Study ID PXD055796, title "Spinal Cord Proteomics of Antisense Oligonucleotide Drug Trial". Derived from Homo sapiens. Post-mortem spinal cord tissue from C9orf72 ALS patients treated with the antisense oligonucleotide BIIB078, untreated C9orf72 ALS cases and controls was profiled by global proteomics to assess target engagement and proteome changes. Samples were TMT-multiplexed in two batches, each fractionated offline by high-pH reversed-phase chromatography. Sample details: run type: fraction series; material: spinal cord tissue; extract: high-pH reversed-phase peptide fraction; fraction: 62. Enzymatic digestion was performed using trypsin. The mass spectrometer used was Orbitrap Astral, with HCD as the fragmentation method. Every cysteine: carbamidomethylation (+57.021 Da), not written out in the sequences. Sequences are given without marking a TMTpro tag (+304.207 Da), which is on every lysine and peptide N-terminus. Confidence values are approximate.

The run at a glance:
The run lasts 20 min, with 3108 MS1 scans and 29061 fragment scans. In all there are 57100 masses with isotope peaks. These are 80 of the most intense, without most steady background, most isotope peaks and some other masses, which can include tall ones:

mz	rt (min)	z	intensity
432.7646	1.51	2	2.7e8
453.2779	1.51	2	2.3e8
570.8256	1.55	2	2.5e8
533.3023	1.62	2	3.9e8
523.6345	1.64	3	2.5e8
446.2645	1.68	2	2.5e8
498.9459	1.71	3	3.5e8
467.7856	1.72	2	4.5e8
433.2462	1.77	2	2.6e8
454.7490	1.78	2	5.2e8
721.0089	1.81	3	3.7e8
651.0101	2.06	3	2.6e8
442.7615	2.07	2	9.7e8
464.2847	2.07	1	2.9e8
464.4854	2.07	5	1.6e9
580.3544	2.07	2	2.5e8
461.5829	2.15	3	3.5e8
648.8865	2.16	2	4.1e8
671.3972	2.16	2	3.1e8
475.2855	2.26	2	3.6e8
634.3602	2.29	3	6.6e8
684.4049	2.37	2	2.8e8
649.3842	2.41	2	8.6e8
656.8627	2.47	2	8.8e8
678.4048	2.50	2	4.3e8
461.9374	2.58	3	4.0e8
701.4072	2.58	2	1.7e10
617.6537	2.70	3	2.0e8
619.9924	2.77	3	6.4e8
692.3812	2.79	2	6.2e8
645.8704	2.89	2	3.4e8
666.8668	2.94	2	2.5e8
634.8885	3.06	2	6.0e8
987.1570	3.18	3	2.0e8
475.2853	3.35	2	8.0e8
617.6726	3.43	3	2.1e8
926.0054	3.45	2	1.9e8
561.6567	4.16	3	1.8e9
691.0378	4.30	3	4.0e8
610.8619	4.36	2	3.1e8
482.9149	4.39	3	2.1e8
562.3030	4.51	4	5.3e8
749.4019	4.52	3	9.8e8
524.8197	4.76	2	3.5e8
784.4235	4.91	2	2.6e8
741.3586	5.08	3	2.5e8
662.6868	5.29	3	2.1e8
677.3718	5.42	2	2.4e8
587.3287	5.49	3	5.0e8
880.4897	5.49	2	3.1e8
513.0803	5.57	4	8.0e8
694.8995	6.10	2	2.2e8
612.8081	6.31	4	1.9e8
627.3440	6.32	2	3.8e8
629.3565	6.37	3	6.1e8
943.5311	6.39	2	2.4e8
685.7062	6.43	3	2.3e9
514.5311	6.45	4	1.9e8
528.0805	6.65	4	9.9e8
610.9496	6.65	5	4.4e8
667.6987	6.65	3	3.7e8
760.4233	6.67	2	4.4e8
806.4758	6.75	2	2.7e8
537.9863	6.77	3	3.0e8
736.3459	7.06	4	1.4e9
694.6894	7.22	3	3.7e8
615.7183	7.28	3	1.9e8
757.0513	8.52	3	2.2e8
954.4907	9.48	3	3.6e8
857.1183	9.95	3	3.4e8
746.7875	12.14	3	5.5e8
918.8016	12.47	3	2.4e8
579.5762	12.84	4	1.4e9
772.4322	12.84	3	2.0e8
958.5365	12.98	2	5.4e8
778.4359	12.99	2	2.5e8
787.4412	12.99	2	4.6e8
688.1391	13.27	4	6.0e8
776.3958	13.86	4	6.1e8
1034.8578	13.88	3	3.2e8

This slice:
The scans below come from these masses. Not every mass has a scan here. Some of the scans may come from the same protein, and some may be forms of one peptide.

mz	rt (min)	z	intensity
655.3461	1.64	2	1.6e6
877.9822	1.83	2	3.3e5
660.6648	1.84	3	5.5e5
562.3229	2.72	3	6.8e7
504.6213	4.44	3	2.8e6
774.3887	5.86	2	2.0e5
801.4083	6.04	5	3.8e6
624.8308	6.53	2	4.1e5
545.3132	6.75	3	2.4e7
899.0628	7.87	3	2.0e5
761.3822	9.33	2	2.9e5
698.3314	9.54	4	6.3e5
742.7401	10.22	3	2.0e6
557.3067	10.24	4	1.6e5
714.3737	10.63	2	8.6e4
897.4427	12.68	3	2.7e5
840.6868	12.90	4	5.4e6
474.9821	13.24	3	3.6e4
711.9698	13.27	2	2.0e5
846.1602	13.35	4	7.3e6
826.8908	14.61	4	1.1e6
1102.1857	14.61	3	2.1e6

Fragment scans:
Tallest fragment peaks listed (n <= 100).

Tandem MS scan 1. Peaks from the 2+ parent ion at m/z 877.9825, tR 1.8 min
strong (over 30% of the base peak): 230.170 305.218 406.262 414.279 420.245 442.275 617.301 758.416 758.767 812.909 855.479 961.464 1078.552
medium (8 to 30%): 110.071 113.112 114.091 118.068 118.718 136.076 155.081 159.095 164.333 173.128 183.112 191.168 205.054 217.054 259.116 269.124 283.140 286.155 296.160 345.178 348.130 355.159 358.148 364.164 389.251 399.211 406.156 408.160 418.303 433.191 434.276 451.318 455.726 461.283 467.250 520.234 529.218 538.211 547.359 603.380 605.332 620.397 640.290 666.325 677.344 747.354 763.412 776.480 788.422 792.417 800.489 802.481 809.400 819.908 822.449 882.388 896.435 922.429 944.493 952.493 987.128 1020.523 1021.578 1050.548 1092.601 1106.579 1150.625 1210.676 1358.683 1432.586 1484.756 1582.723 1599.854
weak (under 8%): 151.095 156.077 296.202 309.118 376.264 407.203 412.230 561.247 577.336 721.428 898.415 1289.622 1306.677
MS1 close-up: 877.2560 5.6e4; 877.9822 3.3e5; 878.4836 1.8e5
Interpreted peaks: 451.318 y1 | 776.480 y4 | 1021.578 y7 | 1150.625 y8 | 442.275 b1 | 605.332 b2 | 1078.552 b7 | 961.464 b6-H2O | 414.279 a1 | 577.336 a2 | 1050.548 a7 | 110.071 immonium H | 136.076 immonium Y
Likeliest peptide: HYEGSTVPEK
Confidence: 99%
Other possibilities: none in contention

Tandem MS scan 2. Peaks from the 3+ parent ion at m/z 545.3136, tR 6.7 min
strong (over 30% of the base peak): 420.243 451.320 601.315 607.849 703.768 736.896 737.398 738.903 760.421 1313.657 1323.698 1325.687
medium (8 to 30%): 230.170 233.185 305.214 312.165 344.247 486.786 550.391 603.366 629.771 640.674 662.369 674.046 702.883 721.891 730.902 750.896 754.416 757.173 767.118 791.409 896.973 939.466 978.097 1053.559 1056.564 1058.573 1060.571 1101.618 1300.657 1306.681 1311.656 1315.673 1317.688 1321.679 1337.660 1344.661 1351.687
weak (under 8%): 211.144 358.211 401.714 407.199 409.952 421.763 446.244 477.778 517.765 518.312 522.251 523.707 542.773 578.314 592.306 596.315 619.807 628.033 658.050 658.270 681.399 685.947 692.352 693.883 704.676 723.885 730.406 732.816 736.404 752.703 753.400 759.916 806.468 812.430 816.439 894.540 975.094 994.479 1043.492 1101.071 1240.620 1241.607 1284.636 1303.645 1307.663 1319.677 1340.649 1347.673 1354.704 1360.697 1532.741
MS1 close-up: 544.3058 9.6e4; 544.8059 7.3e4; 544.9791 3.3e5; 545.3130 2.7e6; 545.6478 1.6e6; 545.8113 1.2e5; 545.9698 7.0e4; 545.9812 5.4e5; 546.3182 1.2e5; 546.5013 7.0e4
Interpreted peaks: none
Likeliest peptide: unidentified

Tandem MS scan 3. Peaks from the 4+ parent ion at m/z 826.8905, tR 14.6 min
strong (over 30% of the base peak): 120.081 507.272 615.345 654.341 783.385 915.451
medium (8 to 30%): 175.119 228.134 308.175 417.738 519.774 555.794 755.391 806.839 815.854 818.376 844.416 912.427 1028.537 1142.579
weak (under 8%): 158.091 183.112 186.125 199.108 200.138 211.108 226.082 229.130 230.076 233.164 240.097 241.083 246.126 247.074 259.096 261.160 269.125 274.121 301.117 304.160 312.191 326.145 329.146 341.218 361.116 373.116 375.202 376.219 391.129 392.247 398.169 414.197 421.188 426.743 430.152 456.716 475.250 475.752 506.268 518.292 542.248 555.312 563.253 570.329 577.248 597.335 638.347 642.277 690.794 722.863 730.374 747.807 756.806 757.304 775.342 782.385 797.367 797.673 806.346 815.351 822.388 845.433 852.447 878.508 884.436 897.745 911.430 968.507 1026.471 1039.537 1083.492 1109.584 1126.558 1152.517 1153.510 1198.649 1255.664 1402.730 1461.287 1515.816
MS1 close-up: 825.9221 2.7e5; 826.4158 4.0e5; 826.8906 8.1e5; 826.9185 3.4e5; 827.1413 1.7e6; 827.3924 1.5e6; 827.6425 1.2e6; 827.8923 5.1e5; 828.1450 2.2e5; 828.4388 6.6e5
Interpreted peaks: 175.119 y1 | 304.160 y2 | 518.292 y4 | 615.345 y5 | 308.175 y5^2+ | 730.374 y6 | 844.416 y7 | 915.451 y8 | 1028.537 y9 | 1142.579 y10 | 1255.664 y11 | 1402.730 y12 | 1515.816 y13 | 392.247 b1 | 507.272 b2 | 654.341 b3 | 783.385 b4 | 912.427 b5 | 1026.471 b6 | 1083.492 b7 | 158.091 y1-NH3 | 597.335 y5-H2O | 414.197 y7-NH3^2+ | 1152.517 b8-H2O | 755.391 a4 | 884.436 a5 | 822.388 precursor-H2O^4+ | 199.108 int(PT) | 200.138 int(LN-CO) | 228.134 int(LN) | 230.076 int(DN) | 233.164 int(LF-CO) | 246.126 int(CL-CO) | 247.074 int(MD) | 261.160 int(LF) | 274.121 int(CL) | 301.117 int(ENG) | 312.191 int(PTI) | 329.146 int(DNV) | 341.218 int(LNL) | 361.116 int(MDN) | 375.202 int(FLN) | 391.129 int(GSMD) | 398.169 int(ANDP) | 421.188 int(CLF) | 120.081 immonium F
Likeliest peptide: SDFEENGSMDNVCLFLNLANDPTIER
Confidence: 99%
Other possibilities: none in contention

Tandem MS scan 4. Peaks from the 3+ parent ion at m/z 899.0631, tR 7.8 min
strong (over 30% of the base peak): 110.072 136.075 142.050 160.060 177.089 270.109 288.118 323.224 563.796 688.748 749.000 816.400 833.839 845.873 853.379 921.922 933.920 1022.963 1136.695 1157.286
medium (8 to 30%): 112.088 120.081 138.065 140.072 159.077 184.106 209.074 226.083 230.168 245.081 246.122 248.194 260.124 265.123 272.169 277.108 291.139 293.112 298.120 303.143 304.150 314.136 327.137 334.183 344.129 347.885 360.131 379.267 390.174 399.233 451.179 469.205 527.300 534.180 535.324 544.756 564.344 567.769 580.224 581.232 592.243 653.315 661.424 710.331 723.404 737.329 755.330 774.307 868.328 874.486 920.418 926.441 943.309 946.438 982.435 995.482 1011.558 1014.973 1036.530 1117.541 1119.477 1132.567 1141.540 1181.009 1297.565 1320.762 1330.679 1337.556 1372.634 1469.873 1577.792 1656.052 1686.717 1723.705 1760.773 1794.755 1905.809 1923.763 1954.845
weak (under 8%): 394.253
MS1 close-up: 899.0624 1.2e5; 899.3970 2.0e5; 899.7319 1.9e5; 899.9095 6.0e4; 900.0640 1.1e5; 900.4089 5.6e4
Interpreted peaks: none
Likeliest peptide: unidentified

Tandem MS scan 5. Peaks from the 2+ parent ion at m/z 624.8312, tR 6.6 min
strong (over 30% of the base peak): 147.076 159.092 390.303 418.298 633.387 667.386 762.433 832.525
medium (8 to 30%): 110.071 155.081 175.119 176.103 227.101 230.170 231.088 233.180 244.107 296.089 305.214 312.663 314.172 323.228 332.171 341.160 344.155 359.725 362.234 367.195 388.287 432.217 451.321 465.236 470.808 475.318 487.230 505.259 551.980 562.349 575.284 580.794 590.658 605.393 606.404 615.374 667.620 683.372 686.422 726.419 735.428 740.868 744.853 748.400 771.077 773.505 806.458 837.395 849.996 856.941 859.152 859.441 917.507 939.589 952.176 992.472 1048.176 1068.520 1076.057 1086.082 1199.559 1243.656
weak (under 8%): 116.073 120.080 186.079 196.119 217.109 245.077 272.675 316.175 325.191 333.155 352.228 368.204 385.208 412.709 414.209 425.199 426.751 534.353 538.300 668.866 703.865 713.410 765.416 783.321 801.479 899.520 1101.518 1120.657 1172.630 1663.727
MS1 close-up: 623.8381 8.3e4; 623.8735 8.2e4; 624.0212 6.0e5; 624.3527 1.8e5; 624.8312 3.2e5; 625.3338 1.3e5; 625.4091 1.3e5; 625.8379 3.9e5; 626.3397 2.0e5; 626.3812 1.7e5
Interpreted peaks: 147.076 y1 | 333.155 y2 | 487.230 y4 | 362.234 b1 | 475.318 b2 | 562.349 b3 | 633.387 b4 | 762.433 b5 | 615.374 b4-H2O | 534.353 a3 | 605.393 a4 | 341.160 int(PGW) | 159.092 immonium W | 305.214 cleaved tag
Likeliest peptide: GLSAEPGWQ
Confidence: 99%
Other possibilities: none in contention

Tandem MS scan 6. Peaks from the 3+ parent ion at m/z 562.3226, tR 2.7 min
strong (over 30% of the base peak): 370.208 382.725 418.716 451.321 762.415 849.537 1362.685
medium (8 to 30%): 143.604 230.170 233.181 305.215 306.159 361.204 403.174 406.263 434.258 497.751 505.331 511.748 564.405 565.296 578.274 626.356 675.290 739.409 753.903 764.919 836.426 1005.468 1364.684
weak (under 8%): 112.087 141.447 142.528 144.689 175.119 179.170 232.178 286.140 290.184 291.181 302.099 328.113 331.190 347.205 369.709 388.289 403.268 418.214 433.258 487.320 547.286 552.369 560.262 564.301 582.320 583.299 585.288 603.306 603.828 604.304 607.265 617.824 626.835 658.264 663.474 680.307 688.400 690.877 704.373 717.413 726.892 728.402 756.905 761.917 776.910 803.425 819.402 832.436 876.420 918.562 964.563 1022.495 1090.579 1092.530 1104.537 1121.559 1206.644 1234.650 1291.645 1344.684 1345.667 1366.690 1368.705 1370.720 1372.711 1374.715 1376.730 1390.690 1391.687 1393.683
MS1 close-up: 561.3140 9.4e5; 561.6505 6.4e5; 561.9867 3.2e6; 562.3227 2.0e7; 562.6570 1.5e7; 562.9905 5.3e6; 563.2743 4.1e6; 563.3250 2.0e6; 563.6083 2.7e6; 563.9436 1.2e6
Interpreted peaks: none
Likeliest peptide: no confident match

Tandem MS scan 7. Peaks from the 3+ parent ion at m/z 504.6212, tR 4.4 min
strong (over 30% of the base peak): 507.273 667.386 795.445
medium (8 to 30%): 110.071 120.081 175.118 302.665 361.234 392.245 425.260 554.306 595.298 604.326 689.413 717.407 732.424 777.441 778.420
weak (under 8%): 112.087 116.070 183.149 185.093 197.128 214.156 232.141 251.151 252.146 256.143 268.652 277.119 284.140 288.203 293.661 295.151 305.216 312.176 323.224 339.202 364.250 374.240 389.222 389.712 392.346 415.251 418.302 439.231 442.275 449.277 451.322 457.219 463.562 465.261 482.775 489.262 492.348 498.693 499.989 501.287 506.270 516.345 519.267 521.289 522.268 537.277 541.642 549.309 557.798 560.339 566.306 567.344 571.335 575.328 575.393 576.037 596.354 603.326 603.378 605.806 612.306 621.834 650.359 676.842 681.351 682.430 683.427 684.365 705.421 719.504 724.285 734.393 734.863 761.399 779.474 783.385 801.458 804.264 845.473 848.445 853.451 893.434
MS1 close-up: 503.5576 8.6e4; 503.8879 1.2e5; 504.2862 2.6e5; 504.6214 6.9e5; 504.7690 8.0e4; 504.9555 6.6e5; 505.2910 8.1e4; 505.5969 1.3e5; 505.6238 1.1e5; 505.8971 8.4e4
Interpreted peaks: 175.118 y1 | 312.176 y2 | 425.260 y3 | 554.306 y4 | 667.386 y5 | 795.445 y6 | 392.245 b1 | 507.273 b2 | 604.326 b3 | 717.407 b4 | 845.473 b5 | 295.151 y2-NH3 | 537.277 y4-NH3 | 268.652 y4-H2O^2+ | 650.359 y5-NH3 | 777.441 y6-H2O | 778.420 y6-NH3 | 389.222 y6-H2O^2+ | 389.712 y6-NH3^2+ | 489.262 b2-H2O | 364.250 a1 | 689.413 a4 | 251.151 int(IH) | 339.202 int(PIQ) | 110.071 immonium H | 112.087 immonium R-NH3 | 305.216 cleaved tag
Likeliest peptide: SDPIQLEIHR
Confidence: 99%
Other possibilities: none in contention

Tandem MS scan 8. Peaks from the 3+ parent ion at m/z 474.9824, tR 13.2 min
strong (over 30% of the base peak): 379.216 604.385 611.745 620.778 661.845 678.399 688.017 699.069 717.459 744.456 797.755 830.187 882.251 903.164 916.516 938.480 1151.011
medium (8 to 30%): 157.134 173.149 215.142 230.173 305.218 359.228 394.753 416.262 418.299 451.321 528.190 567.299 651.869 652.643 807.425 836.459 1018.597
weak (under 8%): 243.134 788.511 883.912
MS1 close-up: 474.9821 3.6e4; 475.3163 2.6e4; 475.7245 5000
Interpreted peaks: 451.321 y1 | 418.299 b1 | 604.385 b2 | 717.459 b3 | 788.511 b4 | 305.218 cleaved tag
Likeliest peptide: LWLAALK
Confidence: 90%
Other possibilities: none in contention

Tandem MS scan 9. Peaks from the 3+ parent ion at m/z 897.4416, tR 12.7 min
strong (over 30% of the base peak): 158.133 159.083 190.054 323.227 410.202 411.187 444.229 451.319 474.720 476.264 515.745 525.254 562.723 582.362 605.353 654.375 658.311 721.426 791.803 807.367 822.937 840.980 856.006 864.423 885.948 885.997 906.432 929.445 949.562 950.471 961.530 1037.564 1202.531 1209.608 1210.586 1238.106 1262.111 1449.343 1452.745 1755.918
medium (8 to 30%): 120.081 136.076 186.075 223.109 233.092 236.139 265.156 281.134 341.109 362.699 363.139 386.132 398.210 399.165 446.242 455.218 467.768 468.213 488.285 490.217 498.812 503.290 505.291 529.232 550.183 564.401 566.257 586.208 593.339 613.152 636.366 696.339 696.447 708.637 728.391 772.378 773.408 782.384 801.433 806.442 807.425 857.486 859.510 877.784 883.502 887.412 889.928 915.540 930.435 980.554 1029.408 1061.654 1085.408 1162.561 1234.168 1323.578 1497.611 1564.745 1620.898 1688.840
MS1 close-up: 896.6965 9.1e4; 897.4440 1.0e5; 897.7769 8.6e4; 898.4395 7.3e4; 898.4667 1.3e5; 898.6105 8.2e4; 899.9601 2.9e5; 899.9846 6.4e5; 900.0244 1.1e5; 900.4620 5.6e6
Interpreted peaks: 476.264 y4 | 807.367 y7 | 906.432 y8 | 801.433 y14^2+ | 929.445 b5 | 1202.531 b8 | 120.081 immonium F
Likeliest peptide: TSCEFTGDILRTPVSEDMLGR via the M+2 peak
Confidence: 45%
Other possibilities: none in contention

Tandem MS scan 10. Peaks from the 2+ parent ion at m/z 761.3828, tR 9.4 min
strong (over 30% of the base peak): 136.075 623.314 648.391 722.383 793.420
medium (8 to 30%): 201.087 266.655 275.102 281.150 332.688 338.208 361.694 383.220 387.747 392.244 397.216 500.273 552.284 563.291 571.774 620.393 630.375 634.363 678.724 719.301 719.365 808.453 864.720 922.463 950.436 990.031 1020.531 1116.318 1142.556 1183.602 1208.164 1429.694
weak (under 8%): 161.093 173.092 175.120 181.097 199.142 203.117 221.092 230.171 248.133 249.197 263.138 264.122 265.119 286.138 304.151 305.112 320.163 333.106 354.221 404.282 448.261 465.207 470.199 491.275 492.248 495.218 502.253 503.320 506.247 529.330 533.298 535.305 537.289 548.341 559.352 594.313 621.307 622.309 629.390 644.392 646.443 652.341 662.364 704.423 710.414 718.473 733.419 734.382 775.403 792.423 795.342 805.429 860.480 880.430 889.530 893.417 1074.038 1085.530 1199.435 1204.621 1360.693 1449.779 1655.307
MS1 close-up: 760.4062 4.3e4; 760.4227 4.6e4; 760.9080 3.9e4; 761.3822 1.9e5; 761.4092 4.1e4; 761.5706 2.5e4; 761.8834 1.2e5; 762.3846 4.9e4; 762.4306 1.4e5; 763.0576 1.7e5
Interpreted peaks: 281.150 y2 | 392.244 b1 | 623.314 b3 | 722.383 b4 | 793.420 b5 | 922.463 b6 | 1085.530 b7 | 1142.556 b8 | 263.138 y2-H2O | 775.403 b5-H2O | 320.163 int(YGV) | 136.075 immonium Y
Likeliest peptide: SCAVAEYGVYV
Confidence: 99%
Other possibilities: none in contention

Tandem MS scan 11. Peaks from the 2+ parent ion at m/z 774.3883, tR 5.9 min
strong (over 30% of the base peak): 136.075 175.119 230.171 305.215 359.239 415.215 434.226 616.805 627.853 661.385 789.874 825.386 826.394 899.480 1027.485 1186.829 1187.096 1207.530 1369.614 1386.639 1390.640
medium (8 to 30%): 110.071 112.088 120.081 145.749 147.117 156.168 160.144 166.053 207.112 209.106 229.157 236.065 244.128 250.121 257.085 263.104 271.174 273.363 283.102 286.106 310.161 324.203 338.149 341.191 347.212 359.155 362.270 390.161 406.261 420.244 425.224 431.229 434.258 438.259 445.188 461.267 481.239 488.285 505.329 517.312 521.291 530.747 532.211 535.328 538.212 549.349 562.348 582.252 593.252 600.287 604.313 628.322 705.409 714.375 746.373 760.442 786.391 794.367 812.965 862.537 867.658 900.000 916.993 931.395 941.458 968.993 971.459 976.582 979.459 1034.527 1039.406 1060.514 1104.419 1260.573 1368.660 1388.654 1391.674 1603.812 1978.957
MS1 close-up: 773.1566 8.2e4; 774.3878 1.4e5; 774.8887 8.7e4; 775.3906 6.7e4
Interpreted peaks: 175.119 y1 | 359.239 y3 | 488.285 y4 | 1027.485 y9 | 406.261 b1 | 521.291 b2 | 826.394 b5 | 1060.514 b7 | 1260.573 b9 | 271.174 y2-NH3 | 971.459 b6-H2O | 112.088 immonium R-NH3 | 136.075 immonium Y | 305.215 cleaved tag
Likeliest peptide: TDMSSYAEALR
Confidence: 80%
Other possibilities: none in contention

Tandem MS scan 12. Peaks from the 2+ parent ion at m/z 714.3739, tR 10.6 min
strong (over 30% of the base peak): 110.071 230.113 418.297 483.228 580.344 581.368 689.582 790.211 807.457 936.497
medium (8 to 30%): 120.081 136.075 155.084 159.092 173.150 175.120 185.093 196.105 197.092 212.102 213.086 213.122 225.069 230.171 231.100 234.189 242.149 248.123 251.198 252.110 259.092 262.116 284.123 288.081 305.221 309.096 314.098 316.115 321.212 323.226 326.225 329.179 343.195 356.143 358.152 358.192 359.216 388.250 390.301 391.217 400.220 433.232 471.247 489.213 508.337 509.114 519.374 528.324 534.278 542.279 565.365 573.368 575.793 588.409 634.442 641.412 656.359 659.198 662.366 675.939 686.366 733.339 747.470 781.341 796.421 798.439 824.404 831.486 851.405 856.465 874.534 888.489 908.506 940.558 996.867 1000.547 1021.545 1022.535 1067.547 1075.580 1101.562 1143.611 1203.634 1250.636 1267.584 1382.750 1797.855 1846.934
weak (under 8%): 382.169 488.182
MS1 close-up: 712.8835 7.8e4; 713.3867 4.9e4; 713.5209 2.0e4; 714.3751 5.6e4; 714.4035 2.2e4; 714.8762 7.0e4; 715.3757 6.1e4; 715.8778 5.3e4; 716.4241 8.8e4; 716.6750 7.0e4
Interpreted peaks: 248.123 y2 | 418.297 b1 | 581.368 b2 | 807.457 b4 | 936.497 b5 | 1067.547 b6 | 230.113 y2-H2O | 231.100 y2-NH3 | 343.195 y3-H2O | 390.301 a1 | 908.506 a5 | 356.143 int(PEE) | 136.075 immonium Y
Likeliest peptide: IYPEEMIQT
Confidence: 99%
Other possibilities: none in contention

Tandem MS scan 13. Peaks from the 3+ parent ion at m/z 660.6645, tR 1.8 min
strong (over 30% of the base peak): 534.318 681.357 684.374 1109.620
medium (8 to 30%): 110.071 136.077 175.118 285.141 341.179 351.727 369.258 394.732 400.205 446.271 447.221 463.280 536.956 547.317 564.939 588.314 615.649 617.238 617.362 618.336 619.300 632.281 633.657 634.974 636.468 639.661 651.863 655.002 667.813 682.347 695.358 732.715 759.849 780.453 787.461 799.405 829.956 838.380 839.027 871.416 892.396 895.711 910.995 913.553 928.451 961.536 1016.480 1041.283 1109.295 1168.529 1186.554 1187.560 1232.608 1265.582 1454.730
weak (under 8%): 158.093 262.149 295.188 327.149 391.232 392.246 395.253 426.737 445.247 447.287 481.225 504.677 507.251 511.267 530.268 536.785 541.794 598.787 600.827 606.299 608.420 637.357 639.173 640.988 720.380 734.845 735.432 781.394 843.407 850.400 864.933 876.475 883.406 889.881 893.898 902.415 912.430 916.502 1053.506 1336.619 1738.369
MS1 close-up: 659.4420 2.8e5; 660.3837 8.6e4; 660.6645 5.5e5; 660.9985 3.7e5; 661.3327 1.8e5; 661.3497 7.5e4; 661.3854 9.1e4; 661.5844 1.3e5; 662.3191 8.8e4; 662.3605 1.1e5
Interpreted peaks: 175.118 y1 | 262.149 y2 | 446.271 y4 | 547.317 y5 | 684.374 y6 | 799.405 y7 | 400.205 y7^2+ | 928.451 y8 | 1186.554 y11 | 392.246 b1 | 463.280 b2 | 534.318 b3 | 681.357 b4 | 158.093 y1-NH3 | 781.394 y7-H2O | 1168.529 y11-H2O | 787.461 b6-CH4SO | 1232.608 b10-CH4SO | 110.071 immonium H
Likeliest peptide: SAAM(+15.99)LGNSEDHTALSR
Confidence: 99%
Other possibilities: none in contention

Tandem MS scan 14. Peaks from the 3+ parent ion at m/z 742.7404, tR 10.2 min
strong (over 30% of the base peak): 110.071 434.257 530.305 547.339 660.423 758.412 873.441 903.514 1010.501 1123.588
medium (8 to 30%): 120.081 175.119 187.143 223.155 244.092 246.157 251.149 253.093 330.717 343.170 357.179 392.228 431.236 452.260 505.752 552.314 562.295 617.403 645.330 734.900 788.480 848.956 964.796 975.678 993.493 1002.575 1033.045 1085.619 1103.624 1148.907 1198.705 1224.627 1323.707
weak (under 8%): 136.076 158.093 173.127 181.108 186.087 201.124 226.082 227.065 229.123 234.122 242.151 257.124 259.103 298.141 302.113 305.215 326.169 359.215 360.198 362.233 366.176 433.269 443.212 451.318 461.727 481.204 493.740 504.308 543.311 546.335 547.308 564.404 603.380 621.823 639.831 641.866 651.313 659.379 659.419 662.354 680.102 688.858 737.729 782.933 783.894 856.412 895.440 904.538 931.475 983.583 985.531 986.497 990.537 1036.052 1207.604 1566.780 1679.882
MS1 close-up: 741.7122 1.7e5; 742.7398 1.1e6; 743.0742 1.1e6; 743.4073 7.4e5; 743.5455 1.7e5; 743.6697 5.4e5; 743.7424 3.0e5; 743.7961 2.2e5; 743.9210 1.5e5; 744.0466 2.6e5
Interpreted peaks: 175.119 y1 | 246.157 y2 | 360.198 y3 | 431.236 y4 | 530.305 y5 | 645.330 y6 | 758.412 y7 | 873.441 y8 | 1010.501 y9 | 505.752 y9^2+ | 1123.588 y10 | 562.295 y10^2+ | 1224.627 y11 | 1323.707 y12 | 662.354 y12^2+ | 1566.780 y14 | 783.894 y14^2+ | 1679.882 y15 | 434.257 b1 | 547.339 b2 | 660.423 b3 | 788.480 b4 | 903.514 b5 | 1002.575 b6 | 1103.624 b7 | 734.900 b10^2+ | 848.956 b12^2+ | 158.093 y1-NH3 | 343.170 y3-NH3 | 856.412 y8-NH3 | 1207.604 y11-NH3 | 1085.619 b7-H2O | 1198.705 b8-H2O | 782.933 b11-NH3^2+ | 173.127 int(VT-CO) | 186.087 int(AN) | 201.124 int(VT) | 223.155 int(LH-CO) | 242.151 int(IQ) | 244.092 int(QD) | 251.149 int(LH) | 253.093 int(HD) | 257.124 int(ANA) | 357.179 int(IQD) | 366.176 int(LHD) | 443.212 int(DLDV) | 481.204 int(HDLD) | 110.071 immonium H | 305.215 cleaved tag
Likeliest peptide: EIIQDVTLHDLDVANAR
Confidence: 99%
Other possibilities: none in contention

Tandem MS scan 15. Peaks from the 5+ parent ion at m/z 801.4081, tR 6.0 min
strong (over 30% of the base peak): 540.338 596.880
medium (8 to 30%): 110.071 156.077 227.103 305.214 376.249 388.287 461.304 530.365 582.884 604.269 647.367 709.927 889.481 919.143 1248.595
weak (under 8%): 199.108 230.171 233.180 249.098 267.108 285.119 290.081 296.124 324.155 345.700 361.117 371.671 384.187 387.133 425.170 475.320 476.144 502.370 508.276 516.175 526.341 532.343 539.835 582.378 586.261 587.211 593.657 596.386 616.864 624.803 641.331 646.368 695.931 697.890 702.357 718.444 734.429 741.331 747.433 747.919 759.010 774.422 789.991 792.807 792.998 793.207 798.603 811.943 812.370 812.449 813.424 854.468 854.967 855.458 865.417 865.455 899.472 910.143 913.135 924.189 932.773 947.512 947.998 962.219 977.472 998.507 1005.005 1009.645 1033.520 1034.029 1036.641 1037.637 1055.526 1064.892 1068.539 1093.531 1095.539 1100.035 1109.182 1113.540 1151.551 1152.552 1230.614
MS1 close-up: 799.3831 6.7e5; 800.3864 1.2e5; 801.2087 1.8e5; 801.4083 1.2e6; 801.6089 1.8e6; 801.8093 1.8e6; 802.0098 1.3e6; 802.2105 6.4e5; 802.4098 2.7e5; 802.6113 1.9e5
Interpreted peaks: 156.077 y1 | 285.119 y2 | 384.187 y3 | 604.269 y5 | 741.331 y6 | 812.370 y7 | 1151.551 y10 | 1248.595 y11 | 624.803 y11^2+ | 889.481 y13^2+ | 1055.526 y16^2+ | 376.249 b1 | 475.320 b2 | 532.343 b3 | 647.367 b4 | 540.338 b5^2+ | 596.880 b6^2+ | 709.927 b8^2+ | 854.468 b10^2+ | 1005.005 b13^2+ | 1033.520 b14^2+ | 1113.540 b15^2+ | 919.143 b17^3+ | 267.108 y2-H2O | 586.261 y5-H2O | 199.108 int(PE-CO) | 227.103 int(PE) | 290.081 int(EC) | 324.155 int(PPE) | 361.117 int(CEA) | 387.133 int(PEC) | 476.144 int(CEAD) | 502.370 int(PK-CO) | 508.276 int(PPEIA) | 516.175 int(PECE) | 530.365 int(PK) | 587.211 int(PECEA) | 718.444 int(GDKL) | 110.071 immonium H | 305.214 cleaved tag | 1034.029 b14^2+ 13C | 1152.552 y10 13C
Likeliest peptide: AVGDKLPECEADDGCPKPPEIAHGYVEH
Confidence: 99%
Other possibilities: none in contention

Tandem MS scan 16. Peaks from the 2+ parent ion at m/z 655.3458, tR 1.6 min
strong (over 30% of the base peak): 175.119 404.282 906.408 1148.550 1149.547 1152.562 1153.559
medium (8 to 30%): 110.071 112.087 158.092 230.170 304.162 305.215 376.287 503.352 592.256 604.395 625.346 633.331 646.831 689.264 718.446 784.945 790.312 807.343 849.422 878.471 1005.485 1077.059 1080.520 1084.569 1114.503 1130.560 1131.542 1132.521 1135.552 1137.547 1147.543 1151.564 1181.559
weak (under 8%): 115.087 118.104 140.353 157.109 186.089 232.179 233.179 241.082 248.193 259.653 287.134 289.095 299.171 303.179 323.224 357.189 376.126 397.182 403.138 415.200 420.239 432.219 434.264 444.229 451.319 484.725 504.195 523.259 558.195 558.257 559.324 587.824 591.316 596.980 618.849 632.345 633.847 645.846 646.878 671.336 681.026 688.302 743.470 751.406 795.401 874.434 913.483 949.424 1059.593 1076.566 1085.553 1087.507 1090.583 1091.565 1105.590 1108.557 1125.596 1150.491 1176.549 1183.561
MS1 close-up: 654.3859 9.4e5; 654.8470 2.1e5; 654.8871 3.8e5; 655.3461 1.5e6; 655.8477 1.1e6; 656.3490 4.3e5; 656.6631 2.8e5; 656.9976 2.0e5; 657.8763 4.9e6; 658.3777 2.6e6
Interpreted peaks: 175.119 y1 | 304.162 y2 | 432.219 y3 | 592.256 y4 | 807.343 y6 | 906.408 y7 | 404.282 b1 | 503.352 b2 | 604.395 b3 | 718.446 b4 | 878.471 b5 | 157.109 y1-H2O | 158.092 y1-NH3 | 287.134 y2-NH3 | 415.200 y3-NH3 | 689.264 y5-NH3 | 790.312 y6-NH3 | 376.287 a1 | 646.831 precursor-NH3^2+ | 376.126 int(TNC) | 403.138 int(NCQ) | 112.087 immonium R-NH3 | 305.215 cleaved tag
Likeliest peptide: VVTNCQER
Confidence: 99%
Other possibilities: none in contention

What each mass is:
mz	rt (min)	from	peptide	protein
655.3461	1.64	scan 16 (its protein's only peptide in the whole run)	VVTNCQER	URI1 (rests on one peptide)
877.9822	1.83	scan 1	HYEGSTVPEK	HP
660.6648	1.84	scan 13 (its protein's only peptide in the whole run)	SAAM(+15.99)LGNSEDHTALSR	SNX2 (rests on one peptide)
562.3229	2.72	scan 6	unlabelled	-
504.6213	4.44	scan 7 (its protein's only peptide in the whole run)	SDPIQLEIHR	FCGR1A (or a close relative) (rests on one peptide)
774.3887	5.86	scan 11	TDMSSYAEALR (uncertain)	ATP6V1B2 (or a close relative), if the peptide is right
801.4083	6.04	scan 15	AVGDKLPECEADDGCPKPPEIAHGYVEH	HP
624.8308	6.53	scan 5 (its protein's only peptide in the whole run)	GLSAEPGWQ	CHGA (rests on one peptide)
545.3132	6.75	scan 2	unlabelled	-
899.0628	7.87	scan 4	unlabelled	-
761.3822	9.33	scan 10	SCAVAEYGVYV	HP (or a close relative)
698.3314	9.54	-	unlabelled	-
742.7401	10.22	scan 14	EIIQDVTLHDLDVANAR	RUVBL1
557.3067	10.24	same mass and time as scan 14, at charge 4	EIIQDVTLHDLDVANAR	RUVBL1
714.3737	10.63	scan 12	IYPEEMIQT	ATP6V1B2 (or a close relative)
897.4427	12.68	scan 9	TSCEFTGDILRTPVSEDMLGR via the M+2 peak (only a guess)	ATP6V1B2, if the peptide is right
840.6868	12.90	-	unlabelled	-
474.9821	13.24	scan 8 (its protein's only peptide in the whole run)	LWLAALK	HEATR5B (rests on one peptide)
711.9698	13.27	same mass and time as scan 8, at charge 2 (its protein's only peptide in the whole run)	LWLAALK	HEATR5B (rests on one peptide)
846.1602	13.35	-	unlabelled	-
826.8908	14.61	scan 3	SDFEENGSMDNVCLFLNLANDPTIER	ATP6V1B2
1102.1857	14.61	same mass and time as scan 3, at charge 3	SDFEENGSMDNVCLFLNLANDPTIER	ATP6V1B2

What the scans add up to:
- Scans 1, 10 and 15: 3 peptides of Haptoglobin (HP, P00738). These scans cover residues 78-105, 312-321 and 380-390 of its 406 residues. 1 of the peptides could also come from a close relative.
- Scans 3 and 12: 2 peptides of V-type proton ATPase subunit B, brain isoform (ATP6V1B2, P21281). These scans cover residues 164-172 and 246-271 of its 511 residues. 1 of the peptides could also come from a close relative. Scans 9 and 11 may belong here too.